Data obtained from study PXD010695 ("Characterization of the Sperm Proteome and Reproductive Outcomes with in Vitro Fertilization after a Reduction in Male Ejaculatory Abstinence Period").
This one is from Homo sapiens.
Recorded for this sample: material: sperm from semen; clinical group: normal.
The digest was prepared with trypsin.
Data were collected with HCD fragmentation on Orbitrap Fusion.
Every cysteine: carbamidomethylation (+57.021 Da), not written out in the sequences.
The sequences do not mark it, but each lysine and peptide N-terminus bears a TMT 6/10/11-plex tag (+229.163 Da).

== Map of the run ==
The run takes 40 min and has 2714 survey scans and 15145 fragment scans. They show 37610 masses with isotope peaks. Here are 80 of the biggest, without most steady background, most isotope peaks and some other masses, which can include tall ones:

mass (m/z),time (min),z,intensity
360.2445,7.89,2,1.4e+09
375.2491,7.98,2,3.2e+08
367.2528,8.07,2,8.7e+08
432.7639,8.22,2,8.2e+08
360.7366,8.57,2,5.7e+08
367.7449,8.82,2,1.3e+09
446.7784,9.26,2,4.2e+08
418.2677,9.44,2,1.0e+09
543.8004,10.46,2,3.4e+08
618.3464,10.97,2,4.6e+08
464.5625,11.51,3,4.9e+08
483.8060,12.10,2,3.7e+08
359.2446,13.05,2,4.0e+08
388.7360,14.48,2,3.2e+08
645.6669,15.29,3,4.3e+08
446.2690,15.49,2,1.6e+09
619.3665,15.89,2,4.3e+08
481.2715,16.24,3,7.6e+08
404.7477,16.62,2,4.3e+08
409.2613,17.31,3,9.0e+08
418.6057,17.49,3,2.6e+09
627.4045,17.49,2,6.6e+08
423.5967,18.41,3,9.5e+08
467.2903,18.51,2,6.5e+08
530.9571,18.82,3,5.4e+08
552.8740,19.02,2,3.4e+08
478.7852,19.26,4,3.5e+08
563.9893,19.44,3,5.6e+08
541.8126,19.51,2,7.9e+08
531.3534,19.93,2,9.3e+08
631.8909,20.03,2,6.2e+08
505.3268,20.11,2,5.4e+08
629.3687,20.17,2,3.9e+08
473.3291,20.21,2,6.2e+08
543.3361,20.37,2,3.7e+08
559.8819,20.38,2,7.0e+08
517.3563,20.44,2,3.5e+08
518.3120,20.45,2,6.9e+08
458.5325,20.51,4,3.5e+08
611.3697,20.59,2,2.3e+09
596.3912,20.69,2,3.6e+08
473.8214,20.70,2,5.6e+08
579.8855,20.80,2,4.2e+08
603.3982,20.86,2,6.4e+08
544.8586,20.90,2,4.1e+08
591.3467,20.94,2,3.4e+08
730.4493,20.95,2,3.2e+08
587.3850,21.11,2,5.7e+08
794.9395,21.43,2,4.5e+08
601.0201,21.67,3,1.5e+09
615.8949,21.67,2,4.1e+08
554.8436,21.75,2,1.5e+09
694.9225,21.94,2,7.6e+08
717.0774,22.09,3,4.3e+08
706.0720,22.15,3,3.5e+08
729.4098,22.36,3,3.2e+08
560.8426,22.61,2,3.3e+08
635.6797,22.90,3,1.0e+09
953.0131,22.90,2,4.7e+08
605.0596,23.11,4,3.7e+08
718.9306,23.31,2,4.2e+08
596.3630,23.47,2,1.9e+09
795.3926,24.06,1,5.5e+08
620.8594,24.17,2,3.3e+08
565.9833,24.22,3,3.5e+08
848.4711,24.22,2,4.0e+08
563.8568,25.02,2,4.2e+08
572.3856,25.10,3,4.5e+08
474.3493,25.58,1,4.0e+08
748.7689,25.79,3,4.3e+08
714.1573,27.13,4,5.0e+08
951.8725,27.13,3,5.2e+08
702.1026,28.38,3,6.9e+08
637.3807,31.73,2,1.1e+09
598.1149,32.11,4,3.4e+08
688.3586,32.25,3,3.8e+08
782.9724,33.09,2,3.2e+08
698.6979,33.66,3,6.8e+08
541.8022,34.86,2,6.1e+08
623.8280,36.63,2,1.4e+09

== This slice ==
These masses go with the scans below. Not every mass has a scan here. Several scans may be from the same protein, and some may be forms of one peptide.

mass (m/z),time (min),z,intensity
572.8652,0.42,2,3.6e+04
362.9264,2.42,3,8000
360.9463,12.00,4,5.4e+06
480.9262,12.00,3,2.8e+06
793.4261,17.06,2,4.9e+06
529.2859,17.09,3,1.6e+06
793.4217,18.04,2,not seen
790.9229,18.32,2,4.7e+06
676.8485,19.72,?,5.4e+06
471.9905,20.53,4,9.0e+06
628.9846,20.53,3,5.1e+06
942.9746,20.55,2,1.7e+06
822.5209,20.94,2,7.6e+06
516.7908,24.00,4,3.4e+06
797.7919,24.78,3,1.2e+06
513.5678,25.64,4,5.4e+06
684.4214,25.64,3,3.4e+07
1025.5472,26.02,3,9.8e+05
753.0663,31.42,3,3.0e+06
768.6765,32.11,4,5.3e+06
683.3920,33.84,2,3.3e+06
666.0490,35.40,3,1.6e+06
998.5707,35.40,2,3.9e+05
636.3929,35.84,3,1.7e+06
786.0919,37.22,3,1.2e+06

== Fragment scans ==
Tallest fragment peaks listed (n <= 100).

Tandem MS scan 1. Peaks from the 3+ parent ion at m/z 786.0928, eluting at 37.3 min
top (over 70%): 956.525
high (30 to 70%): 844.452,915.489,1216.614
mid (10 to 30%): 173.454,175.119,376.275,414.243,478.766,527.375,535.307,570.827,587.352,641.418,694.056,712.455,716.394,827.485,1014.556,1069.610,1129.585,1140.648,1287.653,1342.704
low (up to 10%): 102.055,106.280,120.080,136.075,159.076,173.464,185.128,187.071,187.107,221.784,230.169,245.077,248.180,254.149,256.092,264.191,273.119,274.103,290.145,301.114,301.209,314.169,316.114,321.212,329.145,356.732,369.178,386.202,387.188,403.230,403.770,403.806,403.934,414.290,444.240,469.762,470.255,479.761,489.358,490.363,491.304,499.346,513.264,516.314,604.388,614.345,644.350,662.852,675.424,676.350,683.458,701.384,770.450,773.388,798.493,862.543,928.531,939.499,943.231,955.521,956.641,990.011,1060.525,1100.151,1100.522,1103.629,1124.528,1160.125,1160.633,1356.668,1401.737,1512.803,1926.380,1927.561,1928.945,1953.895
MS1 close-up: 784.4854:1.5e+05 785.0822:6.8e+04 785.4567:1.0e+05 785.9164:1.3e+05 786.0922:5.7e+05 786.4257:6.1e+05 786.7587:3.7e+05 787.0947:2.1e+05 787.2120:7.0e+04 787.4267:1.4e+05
First choice: ALINADELASDVAGAEALLDR - high, 99%
From: Spectrin alpha chain, non-erythrocytic 1 (SPTAN1, Q13813)
Peak labels:
  102.055 immonium E
  159.076 internal AS
  175.119 y1
  185.128 internal LA
  187.071 internal AD
  230.169 cleaved tag
  245.077 internal DE
  256.092 internal ASD-18
  273.119 y2-17
  274.103 internal ASD
  290.145 y2
  301.114 internal NAD
  301.209 b1
  314.169 internal ELA
  316.114 internal ADE
  329.145 internal AGAE
  386.202 y3-17
  387.188 internal LASD
  403.230 y3
  414.290 b2
  516.314 y4
  527.375 b3
  587.352 y5
  641.418 b4
  712.455 b5
  716.394 y6
  827.485 b6
  844.452 y8
  915.489 y9
  928.531 a7
  939.499 b7-17
  956.525 b7
  1014.556 y10
  1069.610 b8
  1129.585 y11
  1140.648 b9
  1216.614 y12
  1287.653 y13
  1342.704 b11
  1512.803 b13

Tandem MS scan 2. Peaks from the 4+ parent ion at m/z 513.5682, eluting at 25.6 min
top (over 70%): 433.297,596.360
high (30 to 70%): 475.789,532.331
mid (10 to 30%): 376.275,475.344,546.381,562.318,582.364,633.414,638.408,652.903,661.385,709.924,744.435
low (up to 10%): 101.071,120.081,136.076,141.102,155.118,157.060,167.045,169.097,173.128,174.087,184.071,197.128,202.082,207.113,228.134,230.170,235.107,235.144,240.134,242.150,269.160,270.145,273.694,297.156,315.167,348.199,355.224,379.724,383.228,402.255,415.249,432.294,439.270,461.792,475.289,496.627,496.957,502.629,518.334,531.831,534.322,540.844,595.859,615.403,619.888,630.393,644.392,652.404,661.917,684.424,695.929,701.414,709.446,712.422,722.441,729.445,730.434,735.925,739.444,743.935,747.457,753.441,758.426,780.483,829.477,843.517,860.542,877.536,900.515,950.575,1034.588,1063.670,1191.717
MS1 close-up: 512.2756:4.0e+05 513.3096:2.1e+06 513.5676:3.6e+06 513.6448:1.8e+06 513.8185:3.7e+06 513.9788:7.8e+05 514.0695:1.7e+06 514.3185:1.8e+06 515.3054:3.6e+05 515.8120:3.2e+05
First choice: SKEFLQINSLGK - high, 99%
From: Glutathione S-transferase theta-2B (GSTT2B, P0CG30) (or a close relative)
Peak labels:
  101.071 immonium Q
  120.081 immonium F
  174.087 internal NS-28
  184.071 internal NS-18
  202.082 internal NS
  228.134 internal IN
  230.170 cleaved tag
  242.150 internal LQ
  273.694 y3(2+)
  297.156 internal INS-18
  315.167 internal INS
  376.275 y1
  402.255 b3(2+)
  433.297 y2
  475.789 b4(2+)
  532.331 b5(2+)
  546.381 y3
  596.360 b6(2+)
  615.403 y4-18
  633.414 y4
  644.392 b7-17(2+)
  652.903 b7(2+)
  684.424 precursor(3+)
  701.414 b8-17(2+)
  709.924 b8(2+)
  729.445 y5-18
  730.434 y5-17
  744.435 b9-18(2+)
  747.457 y5
  753.441 b9(2+)
  843.517 y6-17
  860.542 y6
  950.575 b4
  1191.717 b6
Apparently also in the isolation window: QGFVPAAYVK [z=3] - b2 415.249, y2 475.344, b3 562.318, y3 638.408, b4 661.385, y4 709.446, y5 780.483, b6 829.477, y6 877.536, b7 900.515

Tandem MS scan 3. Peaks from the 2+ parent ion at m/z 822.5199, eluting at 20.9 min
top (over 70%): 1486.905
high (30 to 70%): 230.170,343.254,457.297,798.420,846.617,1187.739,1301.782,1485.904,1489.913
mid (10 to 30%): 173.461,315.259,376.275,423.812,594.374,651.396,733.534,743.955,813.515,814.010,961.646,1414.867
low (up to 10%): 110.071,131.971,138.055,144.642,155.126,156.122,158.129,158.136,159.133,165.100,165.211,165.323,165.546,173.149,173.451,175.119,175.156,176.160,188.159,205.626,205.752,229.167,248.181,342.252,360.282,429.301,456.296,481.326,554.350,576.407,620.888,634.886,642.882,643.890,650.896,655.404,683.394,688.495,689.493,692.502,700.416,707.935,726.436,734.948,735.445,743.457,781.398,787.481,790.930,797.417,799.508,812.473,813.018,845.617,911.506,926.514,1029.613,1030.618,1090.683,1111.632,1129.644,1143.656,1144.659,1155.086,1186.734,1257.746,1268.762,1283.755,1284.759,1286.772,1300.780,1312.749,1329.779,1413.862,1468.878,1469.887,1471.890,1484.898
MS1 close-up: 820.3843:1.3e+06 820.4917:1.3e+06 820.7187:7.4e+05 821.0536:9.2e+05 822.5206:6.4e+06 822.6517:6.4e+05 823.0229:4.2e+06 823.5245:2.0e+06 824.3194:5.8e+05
First choice: LNPEDIKK - high, 99%
From: ATP-citrate synthase (ACLY, P53396)
Peak labels:
  230.170 cleaved tag
  315.259 a1
  343.254 b1
  376.275 y1
  429.301 a2
  457.297 b2
  481.326 y4(2+)
  554.350 b3
  594.374 y6(2+)
  634.886 b7(2+)
  642.882 y7-17(2+)
  651.396 y7(2+)
  683.394 b4
  733.534 y2
  781.398 b5-17
  798.420 b5
  812.473 internal PEDIK
  813.515 precursor-18(2+)
  814.010 precursor-17(2+)
  846.617 y3
  911.506 b6
  961.646 y4
  1090.683 y5
  1187.739 y6
  1268.762 b7
  1284.759 y7-17
  1301.782 y7

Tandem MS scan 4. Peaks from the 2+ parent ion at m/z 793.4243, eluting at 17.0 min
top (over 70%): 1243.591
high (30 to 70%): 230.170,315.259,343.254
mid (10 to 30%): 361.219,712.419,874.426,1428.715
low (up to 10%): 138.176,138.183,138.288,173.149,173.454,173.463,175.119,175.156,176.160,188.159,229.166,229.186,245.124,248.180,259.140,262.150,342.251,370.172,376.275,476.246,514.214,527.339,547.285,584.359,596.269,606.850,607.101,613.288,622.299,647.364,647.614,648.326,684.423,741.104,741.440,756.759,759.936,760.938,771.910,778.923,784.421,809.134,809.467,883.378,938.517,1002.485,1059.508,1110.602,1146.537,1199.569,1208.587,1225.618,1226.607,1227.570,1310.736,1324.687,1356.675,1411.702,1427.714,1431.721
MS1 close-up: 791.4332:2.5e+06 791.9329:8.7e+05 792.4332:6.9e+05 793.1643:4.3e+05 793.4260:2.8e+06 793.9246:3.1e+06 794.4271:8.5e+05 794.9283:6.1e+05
First choice: IPSGQPETADVSR - high, 99%
From: Exopolyphosphatase PRUNE1 (PRUNE1, Q86TP1)
Peak labels:
  175.119 y1
  230.170 cleaved tag
  245.124 y2-17
  262.150 y2
  315.259 a1
  343.254 b1
  361.219 y3
  370.172 internal PSGQ
  476.246 y4
  514.214 internal PETAD
  527.339 b3
  547.285 y5
  584.359 b4
  596.269 internal PSGQPE
  613.288 y12-18(2+)
  622.299 y12(2+)
  648.326 y6
  684.423 a5
  712.419 b5
  784.421 precursor-18(2+)
  809.467 b6
  874.426 y8
  938.517 b7
  1002.485 y9
  1059.508 y10
  1110.602 b9
  1146.537 y11
  1208.587 b10-17
  1225.618 b10
  1243.591 y12
  1324.687 b11

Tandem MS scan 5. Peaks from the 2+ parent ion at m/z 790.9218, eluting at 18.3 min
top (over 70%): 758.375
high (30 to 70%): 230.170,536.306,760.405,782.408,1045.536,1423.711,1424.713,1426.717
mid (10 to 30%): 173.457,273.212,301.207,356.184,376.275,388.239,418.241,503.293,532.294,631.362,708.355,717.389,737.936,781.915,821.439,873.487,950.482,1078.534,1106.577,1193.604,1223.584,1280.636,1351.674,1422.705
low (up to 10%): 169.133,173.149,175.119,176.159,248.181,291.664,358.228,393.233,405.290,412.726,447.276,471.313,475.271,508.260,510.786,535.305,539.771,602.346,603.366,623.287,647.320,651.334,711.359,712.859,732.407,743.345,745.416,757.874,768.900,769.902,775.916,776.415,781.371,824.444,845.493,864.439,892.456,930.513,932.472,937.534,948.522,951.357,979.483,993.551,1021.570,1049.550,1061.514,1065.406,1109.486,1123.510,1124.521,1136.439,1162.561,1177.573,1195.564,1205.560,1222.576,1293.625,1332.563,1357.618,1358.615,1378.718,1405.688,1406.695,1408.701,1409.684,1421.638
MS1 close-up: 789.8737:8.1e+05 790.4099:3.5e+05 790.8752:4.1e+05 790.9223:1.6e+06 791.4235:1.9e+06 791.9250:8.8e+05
First choice: ASSGVELGDCK - high, 99%
From: Stabilizer of axonemal microtubules 5 (SAXO5, Q8NA69)
Peak labels:
  230.170 cleaved tag
  273.212 a1
  301.207 b1
  376.275 y1
  388.239 b2
  447.276 a3
  475.271 b3
  532.294 b4
  536.306 y2
  603.366 a5
  631.362 b5
  651.334 y3
  708.355 y4
  732.407 a6
  760.405 b6
  781.915 precursor-18(2+)
  782.408 precursor-17(2+)
  821.439 y5
  845.493 a7
  873.487 b7
  930.513 b8
  932.472 y6-18
  950.482 y6
  1045.536 b9
  1049.550 y7
  1106.577 y8
  1177.573 a10
  1193.604 y9
  1205.560 b10
  1280.636 y10

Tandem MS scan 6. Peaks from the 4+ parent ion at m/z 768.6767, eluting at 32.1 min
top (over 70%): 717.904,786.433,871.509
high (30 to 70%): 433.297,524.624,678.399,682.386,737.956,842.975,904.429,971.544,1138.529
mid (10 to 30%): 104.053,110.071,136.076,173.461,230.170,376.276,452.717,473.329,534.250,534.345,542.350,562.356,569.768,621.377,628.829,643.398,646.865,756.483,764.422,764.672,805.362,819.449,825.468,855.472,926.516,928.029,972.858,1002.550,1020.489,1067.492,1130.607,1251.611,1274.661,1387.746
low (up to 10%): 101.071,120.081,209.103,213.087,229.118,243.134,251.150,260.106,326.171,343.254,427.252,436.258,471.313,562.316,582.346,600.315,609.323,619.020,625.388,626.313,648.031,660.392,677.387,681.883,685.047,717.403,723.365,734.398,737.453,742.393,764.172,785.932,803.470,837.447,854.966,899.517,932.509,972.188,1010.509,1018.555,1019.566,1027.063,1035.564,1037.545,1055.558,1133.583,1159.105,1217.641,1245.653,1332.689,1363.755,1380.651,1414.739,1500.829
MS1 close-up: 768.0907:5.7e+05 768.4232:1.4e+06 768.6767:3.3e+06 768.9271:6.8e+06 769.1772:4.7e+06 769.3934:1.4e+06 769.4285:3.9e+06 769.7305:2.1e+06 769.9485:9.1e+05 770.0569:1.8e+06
First choice: LQATLDMQSGIIHAAEEKDWK - high, 99%
From: 26S proteasome non-ATPase regulatory subunit 11 (PSMD11, O00231)
Peak labels:
  101.071 immonium Q
  104.053 immonium M
  110.071 immonium H
  209.103 internal HA
  229.118 internal LD
  230.170 cleaved tag
  251.150 internal IH
  260.106 internal MQ
  343.254 b1
  376.276 y1
  471.313 b2
  524.624 y9(3+)
  542.350 b3
  562.316 y10(3+)
  562.356 y2
  582.346 y5(2+)
  619.020 y12(3+)
  625.388 b4-18
  643.398 b4
  646.865 y6(2+)
  648.031 y13(3+)
  677.387 y3
  682.386 y7(2+)
  717.904 y8(2+)
  734.398 y15(3+)
  756.483 b5
  764.172 precursor-18(4+)
  764.422 precursor-17(4+)
  764.672 precursor-17(4+)+i
  786.433 y9(2+)
  819.449 b13(2+)
  837.447 b19(3+)
  842.975 y10(2+)
  854.966 b14(2+)
  855.472 b14(2+)+i
  871.509 b6
  899.517 y11(2+)
  928.029 y12(2+)
  971.544 y13(2+)
  1002.550 b7
  1027.063 y14-17(2+)
  1035.564 y14(2+)
  1130.607 b8
  1217.641 b9
  1274.661 b10
  1363.755 y7
  1387.746 b11
  1500.829 b12

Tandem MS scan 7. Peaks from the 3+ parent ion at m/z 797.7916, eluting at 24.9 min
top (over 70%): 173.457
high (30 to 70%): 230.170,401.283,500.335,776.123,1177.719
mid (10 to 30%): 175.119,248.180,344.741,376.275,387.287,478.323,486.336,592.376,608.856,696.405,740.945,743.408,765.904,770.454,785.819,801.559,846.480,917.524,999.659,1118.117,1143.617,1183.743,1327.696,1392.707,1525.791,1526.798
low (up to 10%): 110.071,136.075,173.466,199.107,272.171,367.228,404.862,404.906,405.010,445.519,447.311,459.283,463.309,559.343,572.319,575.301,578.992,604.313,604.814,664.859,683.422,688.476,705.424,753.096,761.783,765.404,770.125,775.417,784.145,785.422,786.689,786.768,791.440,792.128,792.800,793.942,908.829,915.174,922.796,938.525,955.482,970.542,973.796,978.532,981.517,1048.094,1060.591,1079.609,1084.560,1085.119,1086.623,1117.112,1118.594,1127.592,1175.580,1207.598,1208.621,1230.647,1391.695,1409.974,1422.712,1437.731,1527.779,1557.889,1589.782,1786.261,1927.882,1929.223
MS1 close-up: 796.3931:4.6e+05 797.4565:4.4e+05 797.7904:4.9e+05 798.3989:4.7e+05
First choice: KTLPTPSPEAYQAM[Oxidation]LLR picked at isotope +1 - high, 99%
From: Glutathione S-transferase theta-2B (GSTT2B, P0CG30) (or a close relative)
Peak labels:
  136.075 immonium Y
  175.119 y1
  230.170 cleaved tag
  344.741 b2(2+)
  401.283 y3
  500.335 b5(2+)
  592.376 b7(2+)
  604.313 y10(2+)
  604.814 y10(2+)+i
  683.422 y6-64
  688.476 b2
  705.424 b9(2+)
  740.945 b10(2+)
  776.123 precursor-64(3+)
  801.559 b3
  846.480 y7-64
  917.524 y8-64
  981.517 y8
  999.659 b5
  1143.617 y10-64
  1183.743 b7
  1230.647 y11-64
  1327.696 y12-64
  1391.695 y12
  1392.707 y12+i
  1525.791 y14-64
  1526.798 y14-64+i

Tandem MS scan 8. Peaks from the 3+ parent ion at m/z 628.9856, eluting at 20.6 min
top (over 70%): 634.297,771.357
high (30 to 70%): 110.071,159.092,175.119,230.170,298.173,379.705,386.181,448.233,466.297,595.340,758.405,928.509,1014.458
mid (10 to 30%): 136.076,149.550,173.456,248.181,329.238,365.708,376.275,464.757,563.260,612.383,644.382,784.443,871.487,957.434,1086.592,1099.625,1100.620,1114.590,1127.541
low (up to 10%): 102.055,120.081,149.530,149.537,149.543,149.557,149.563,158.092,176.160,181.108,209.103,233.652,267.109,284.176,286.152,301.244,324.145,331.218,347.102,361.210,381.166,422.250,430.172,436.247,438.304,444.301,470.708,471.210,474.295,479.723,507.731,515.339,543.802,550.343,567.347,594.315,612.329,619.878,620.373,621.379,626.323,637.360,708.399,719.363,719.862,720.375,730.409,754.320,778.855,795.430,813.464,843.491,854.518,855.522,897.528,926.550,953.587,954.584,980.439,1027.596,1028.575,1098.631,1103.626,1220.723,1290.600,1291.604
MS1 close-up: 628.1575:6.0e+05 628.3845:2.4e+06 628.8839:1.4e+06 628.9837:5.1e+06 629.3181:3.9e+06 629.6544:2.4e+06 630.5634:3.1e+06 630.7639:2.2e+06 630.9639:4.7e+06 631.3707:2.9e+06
First choice: VHEYLGWHADCIR - high, 99%
From: Glutathione S-transferase theta-2B (GSTT2B, P0CG30) (or a close relative)
Peak labels:
  102.055 immonium E
  110.071 immonium H
  136.076 immonium Y
  158.092 y1-17
  159.092 immonium W
  175.119 y1
  181.108 internal HA-28
  209.103 internal HA
  230.170 cleaved tag
  233.652 b2(2+)
  267.109 internal HE
  298.173 b3(2+)
  301.244 a1
  324.145 internal WH
  329.238 b1
  347.102 internal ADC
  379.705 b4(2+)
  381.166 internal GWH
  386.181 y6(2+)
  430.172 internal HEY
  436.247 b5(2+)
  438.304 a2
  448.233 y3
  464.757 b6(2+)
  466.297 b2
  470.708 y7-17(2+)
  471.210 y7-17(2+)+i
  507.731 y8(2+)
  563.260 y4
  567.347 a3
  595.340 b3
  626.323 b8(2+)
  634.297 y5
  719.363 b10(2+)
  719.862 b10(2+)+i
  730.409 a4
  758.405 b4
  771.357 y6
  778.855 y12(2+)
  843.491 a5
  871.487 b5
  928.509 b6
  957.434 y7
  1014.458 y8
  1086.592 a7
  1114.590 b7
  1127.541 y9
  1290.600 y10
  1291.604 y10+i
Apparently also in the isolation window: MIYASSK [z=2] - y1 376.275, b2 474.295, y3 550.343, y4 621.379, b3 637.360, b4 708.399, y5 784.443, b5 795.430, y6 897.528

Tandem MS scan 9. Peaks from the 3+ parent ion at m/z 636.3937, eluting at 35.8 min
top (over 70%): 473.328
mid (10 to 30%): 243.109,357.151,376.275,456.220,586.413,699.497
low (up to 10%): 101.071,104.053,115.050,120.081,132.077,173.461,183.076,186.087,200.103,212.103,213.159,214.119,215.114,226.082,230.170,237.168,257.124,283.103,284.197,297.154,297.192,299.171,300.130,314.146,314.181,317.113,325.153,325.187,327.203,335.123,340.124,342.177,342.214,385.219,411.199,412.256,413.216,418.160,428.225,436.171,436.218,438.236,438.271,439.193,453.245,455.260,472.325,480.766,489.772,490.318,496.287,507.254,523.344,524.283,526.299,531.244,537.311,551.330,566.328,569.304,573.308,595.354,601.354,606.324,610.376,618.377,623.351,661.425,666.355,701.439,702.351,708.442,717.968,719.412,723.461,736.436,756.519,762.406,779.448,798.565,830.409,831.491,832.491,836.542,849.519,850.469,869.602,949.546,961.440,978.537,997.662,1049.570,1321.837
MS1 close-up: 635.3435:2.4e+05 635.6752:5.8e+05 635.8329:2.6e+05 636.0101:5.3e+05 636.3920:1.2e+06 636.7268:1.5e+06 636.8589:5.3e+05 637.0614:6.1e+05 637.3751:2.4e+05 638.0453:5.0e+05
First choice: no peptide assigned
Seems to contain ions of: EVDEQMLNVQNK [z=3] - y1 376.275, y2 490.318, b3 573.308, y3 618.377, b4 702.351, b5 830.409, y5 831.491

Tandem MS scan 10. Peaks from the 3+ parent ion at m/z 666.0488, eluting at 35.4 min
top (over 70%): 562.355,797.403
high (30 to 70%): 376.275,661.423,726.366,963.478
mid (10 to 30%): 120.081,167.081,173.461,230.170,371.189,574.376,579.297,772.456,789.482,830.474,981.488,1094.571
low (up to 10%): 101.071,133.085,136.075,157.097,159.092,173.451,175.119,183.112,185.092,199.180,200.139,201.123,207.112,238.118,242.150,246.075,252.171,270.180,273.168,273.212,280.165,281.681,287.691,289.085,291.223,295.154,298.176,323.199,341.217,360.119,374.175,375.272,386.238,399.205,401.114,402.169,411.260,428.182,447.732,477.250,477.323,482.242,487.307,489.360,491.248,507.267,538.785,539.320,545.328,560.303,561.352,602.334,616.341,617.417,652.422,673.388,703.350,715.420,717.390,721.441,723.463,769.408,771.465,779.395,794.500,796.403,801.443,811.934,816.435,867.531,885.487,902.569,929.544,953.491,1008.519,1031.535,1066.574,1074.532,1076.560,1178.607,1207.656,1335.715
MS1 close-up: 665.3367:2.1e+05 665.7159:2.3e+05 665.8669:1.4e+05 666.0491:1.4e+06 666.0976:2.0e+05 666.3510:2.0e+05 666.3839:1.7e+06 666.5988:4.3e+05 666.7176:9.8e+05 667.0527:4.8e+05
First choice: YADFAPSLLQVWK - high, 99%
From: Regulator of nonsense transcripts 2 (UPF2, Q9HAU5)
Peak labels:
  101.071 immonium Q
  120.081 immonium F
  136.075 immonium Y
  157.097 internal PS-28
  159.092 immonium W
  167.081 internal PS-18
  183.112 internal SL-18
  185.092 internal PS
  201.123 internal SL
  230.170 cleaved tag
  242.150 internal LQ
  273.168 y2-17(2+)
  280.165 internal PSL-18
  281.681 y2(2+)
  298.176 internal PSL
  341.217 internal LQV
  376.275 y1
  411.260 internal PSLL
  539.320 internal PSLLQ
  545.328 y2-17
  562.355 y2
  579.297 b3
  661.423 y3
  726.366 b4
  769.408 a5
  772.456 y4-17
  779.395 b5-18
  789.482 y4
  797.403 b5
  902.569 y5
  953.491 a7
  963.478 b7-18
  981.488 b7
  1066.574 a8
  1076.560 b8-18
  1094.571 b8
  1207.656 b9
  1335.715 b10

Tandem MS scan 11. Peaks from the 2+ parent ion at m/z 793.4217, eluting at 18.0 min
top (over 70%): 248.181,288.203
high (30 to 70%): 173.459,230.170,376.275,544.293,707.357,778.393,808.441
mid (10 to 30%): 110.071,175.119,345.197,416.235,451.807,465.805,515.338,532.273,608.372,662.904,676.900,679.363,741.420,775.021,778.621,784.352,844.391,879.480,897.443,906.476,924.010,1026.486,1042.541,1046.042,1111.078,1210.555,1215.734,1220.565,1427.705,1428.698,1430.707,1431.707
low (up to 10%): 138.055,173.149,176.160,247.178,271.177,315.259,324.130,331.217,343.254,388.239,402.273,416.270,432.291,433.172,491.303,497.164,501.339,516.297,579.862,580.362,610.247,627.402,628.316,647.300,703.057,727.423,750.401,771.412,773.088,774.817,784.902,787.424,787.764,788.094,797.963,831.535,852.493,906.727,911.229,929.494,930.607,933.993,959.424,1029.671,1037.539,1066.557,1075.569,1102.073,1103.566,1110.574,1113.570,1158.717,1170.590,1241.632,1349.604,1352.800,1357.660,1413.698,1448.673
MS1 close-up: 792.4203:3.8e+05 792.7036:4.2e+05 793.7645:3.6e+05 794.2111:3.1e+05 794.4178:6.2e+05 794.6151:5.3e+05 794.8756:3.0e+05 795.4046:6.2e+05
First choice: DAQYAPGYDK - high, 99%
From: Complement factor B (CFB, P00751)
Peak labels:
  230.170 cleaved tag
  345.197 b1
  376.275 y1
  388.239 a2
  416.235 b2
  433.172 internal PGYD
  491.303 y2
  516.297 a3
  544.293 b3
  679.363 a4
  707.357 b4
  750.401 a5
  778.393 b5
  784.902 precursor-17(2+)
  808.441 y5
  879.480 y6
  1042.541 y7
  1170.590 y8
  1210.555 b9
  1241.632 y9

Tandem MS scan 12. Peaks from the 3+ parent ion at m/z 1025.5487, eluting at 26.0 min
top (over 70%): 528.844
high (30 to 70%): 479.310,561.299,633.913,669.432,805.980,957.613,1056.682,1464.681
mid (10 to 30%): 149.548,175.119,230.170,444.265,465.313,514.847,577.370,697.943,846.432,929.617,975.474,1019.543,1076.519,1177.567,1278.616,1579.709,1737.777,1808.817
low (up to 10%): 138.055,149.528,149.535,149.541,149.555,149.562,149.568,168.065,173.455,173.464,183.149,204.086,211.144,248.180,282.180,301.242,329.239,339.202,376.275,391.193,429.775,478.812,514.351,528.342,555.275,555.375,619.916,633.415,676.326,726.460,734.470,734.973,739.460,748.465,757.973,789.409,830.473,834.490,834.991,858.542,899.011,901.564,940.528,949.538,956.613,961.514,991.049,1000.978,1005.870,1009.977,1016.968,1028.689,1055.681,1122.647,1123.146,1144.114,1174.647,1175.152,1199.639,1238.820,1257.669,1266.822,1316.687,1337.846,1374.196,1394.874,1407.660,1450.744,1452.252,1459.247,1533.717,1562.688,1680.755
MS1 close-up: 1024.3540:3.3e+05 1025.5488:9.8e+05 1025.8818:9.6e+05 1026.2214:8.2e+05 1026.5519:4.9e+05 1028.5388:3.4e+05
First choice: VDKGVVPLAGTDGETTTQ[Deamidated]GLDGLSER - high, 99%
From: Fructose-bisphosphate aldolase C (ALDOC, P09972)
Peak labels:
  175.119 y1
  183.149 internal PL-28
  211.144 internal PL
  230.170 cleaved tag
  282.180 internal PLA
  301.242 a1
  329.239 b1
  339.202 internal PLAG
  391.193 y3
  429.775 b4(2+)
  444.265 b2
  479.310 b5(2+)
  514.351 internal KGV
  528.844 b6(2+)
  555.275 internal PLAGTD
  561.299 y5
  577.370 b7(2+)
  633.913 b8(2+)
  669.432 b9(2+)
  676.326 y6
  697.943 b10(2+)
  739.460 b11-18(2+)
  748.465 b11(2+)
  789.409 y7
  805.980 b12(2+)
  834.490 b13(2+)
  834.991 b13(2+)+i
  846.432 y8
  858.542 b4
  899.011 b14(2+)
  929.617 a5
  940.528 b15-18(2+)
  949.538 b15(2+)
  957.613 b5
  975.474 y9
  991.049 b16-18(2+)
  1000.978 y20-18(2+)
  1009.977 y20(2+)
  1019.543 precursor-18(3+)
  1028.689 a6
  1056.682 b6
  1076.519 y10
  1177.567 y11
  1238.820 a8
  1257.669 b21(2+)
  1266.822 b8
  1278.616 y12
  1337.846 b9
  1394.874 b10
  1407.660 y13
  1464.681 y14
  1562.688 y15-17
  1579.709 y15
  1680.755 y16
  1737.777 y17
  1808.817 y18

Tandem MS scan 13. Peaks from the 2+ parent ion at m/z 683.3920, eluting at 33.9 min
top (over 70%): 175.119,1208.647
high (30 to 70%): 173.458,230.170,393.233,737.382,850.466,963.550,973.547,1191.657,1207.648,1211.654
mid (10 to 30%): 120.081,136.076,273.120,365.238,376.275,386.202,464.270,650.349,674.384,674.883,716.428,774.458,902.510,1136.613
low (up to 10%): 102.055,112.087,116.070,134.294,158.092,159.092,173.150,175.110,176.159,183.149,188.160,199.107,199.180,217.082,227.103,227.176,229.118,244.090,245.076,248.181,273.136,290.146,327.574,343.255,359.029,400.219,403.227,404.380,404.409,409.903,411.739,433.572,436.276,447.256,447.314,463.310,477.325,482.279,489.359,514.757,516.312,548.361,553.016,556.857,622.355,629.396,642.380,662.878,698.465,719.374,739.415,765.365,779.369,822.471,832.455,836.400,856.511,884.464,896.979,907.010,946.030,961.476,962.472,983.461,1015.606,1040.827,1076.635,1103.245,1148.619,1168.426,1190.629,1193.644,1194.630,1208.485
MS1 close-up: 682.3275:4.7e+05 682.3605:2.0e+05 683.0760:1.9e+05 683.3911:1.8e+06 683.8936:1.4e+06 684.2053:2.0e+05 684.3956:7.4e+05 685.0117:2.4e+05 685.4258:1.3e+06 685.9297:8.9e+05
First choice: YAWSILLDR - high, 99%
From: Dipeptidyl peptidase 8 (DPP8, Q6V1X1)
Peak labels:
  112.087 immonium R-17
  136.076 immonium Y
  158.092 y1-17
  159.092 immonium W
  175.119 y1
  199.180 internal IL-28
  227.176 internal IL
  229.118 internal LD
  230.170 cleaved tag
  273.120 y2-17
  290.146 y2
  365.238 a1
  386.202 y3-17
  393.233 b1
  403.227 y3
  436.276 a2
  464.270 b2
  516.312 y4
  622.355 a3
  629.396 y5
  650.349 b3
  674.384 precursor-18(2+)
  674.883 precursor-17(2+)
  716.428 y6
  719.374 b4-18
  737.382 b4
  822.471 a5
  832.455 b5-18
  850.466 b5
  902.510 y7
  963.550 b6
  973.547 y8
  1076.635 b7
  1191.657 b8

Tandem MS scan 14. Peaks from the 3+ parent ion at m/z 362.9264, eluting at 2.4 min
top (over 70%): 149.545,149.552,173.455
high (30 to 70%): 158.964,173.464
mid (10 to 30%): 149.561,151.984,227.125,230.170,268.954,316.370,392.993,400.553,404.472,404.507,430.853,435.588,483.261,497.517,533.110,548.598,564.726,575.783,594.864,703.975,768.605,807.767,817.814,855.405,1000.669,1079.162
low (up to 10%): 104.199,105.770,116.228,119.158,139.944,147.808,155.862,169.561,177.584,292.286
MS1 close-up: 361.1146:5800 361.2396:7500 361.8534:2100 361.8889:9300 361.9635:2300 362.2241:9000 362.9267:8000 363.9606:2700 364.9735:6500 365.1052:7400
First choice: no confident match

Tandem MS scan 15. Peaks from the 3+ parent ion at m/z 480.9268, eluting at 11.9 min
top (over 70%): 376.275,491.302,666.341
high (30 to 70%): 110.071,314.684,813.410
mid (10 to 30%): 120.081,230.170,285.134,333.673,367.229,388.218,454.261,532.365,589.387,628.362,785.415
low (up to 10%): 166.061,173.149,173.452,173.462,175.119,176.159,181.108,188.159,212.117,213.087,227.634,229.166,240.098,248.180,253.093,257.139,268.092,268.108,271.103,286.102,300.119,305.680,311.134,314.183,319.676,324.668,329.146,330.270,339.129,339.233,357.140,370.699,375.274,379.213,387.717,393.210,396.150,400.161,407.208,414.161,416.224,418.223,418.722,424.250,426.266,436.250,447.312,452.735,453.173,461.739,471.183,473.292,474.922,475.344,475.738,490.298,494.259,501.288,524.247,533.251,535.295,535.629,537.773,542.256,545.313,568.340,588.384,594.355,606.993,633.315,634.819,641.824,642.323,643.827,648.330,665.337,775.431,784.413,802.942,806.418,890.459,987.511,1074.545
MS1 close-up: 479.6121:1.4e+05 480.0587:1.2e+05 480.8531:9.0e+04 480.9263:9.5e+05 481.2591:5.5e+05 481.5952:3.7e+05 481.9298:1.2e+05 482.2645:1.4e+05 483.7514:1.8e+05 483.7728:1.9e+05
First choice: HSPDFHDK - high, 99%
From: Cytochrome c oxidase subunit 7B2, mitochondrial (COX7B2, Q8TF08)
Peak labels:
  110.071 immonium H
  120.081 immonium F
  213.087 internal PD
  227.634 b2(2+)
  230.170 cleaved tag
  253.093 internal HD
  257.139 internal FH-28
  285.134 internal FH
  300.119 internal SPD
  305.680 y3-18(2+)
  314.684 y3(2+)
  324.668 b4-18(2+)
  333.673 b4(2+)
  339.233 a1
  367.229 b1
  376.275 y1
  379.213 y4-18(2+)
  388.218 y4(2+)
  400.161 internal DFH
  407.208 b5(2+)
  426.266 a2
  436.250 b2-18
  454.261 b2
  473.292 y2-18
  474.922 precursor-18(3+)
  475.738 b6(2+)
  491.302 y2
  494.259 y6(2+)
  524.247 b7-18(2+)
  533.251 b7(2+)
  537.773 y7(2+)
  628.362 y3
  648.330 b4-18
  666.341 b4
  775.431 y4
  785.415 a5
  813.410 b5
  890.459 y5
  987.511 y6
  1074.545 y7

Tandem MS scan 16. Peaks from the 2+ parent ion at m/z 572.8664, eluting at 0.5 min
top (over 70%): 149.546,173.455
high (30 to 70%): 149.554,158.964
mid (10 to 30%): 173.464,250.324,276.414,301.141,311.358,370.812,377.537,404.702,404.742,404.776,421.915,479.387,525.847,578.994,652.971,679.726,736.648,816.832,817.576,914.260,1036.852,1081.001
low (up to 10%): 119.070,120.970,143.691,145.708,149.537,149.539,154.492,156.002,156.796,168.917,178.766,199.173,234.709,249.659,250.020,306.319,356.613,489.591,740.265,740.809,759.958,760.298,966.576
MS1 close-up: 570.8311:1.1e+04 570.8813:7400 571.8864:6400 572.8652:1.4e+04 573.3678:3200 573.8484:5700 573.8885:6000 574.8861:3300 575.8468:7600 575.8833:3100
First choice: unidentified

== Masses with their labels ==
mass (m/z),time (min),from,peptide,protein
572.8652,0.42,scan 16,unknown,-
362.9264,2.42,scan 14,unknown,-
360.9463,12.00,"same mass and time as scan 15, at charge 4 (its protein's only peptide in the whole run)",HSPDFHDK,COX7B2 (rests on one peptide)
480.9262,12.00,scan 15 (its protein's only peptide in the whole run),HSPDFHDK,COX7B2 (rests on one peptide)
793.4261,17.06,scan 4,IPSGQPETADVSR,PRUNE1
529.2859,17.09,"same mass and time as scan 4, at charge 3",IPSGQPETADVSR,PRUNE1
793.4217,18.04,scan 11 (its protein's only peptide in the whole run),DAQYAPGYDK,CFB (rests on one peptide)
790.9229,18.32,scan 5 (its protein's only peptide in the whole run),ASSGVELGDCK,SAXO5 (rests on one peptide)
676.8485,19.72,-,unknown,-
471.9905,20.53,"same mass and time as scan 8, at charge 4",VHEYLGWHADCIR,GSTT2B (or a close relative)
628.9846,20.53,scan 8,VHEYLGWHADCIR,GSTT2B (or a close relative)
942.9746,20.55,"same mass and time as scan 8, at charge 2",VHEYLGWHADCIR,GSTT2B (or a close relative)
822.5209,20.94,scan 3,LNPEDIKK,ACLY
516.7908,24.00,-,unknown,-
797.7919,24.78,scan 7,KTLPTPSPEAYQAM[Oxidation]LLR picked at isotope +1,GSTT2B (or a close relative)
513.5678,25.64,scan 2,SKEFLQINSLGK,GSTT2B (or a close relative)
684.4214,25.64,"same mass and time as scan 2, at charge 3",SKEFLQINSLGK,GSTT2B (or a close relative)
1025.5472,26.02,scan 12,VDKGVVPLAGTDGETTTQ[Deamidated]GLDGLSER,ALDOC
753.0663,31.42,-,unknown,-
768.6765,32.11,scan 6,LQATLDMQSGIIHAAEEKDWK,PSMD11
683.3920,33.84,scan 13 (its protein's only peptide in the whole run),YAWSILLDR,DPP8 (rests on one peptide)
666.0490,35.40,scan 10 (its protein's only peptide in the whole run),YADFAPSLLQVWK,UPF2 (rests on one peptide)
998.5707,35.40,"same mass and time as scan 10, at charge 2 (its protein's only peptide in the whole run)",YADFAPSLLQVWK,UPF2 (rests on one peptide)
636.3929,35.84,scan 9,unknown,-
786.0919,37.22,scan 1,ALINADELASDVAGAEALLDR,SPTAN1

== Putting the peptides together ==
- Scans 2, 7 and 8: 3 peptides of Glutathione S-transferase theta-2B (GSTT2B, P0CG30). These scans cover residues 42-53, 95-107 and 223-239 of its 244 residues. Each could also come from a close relative.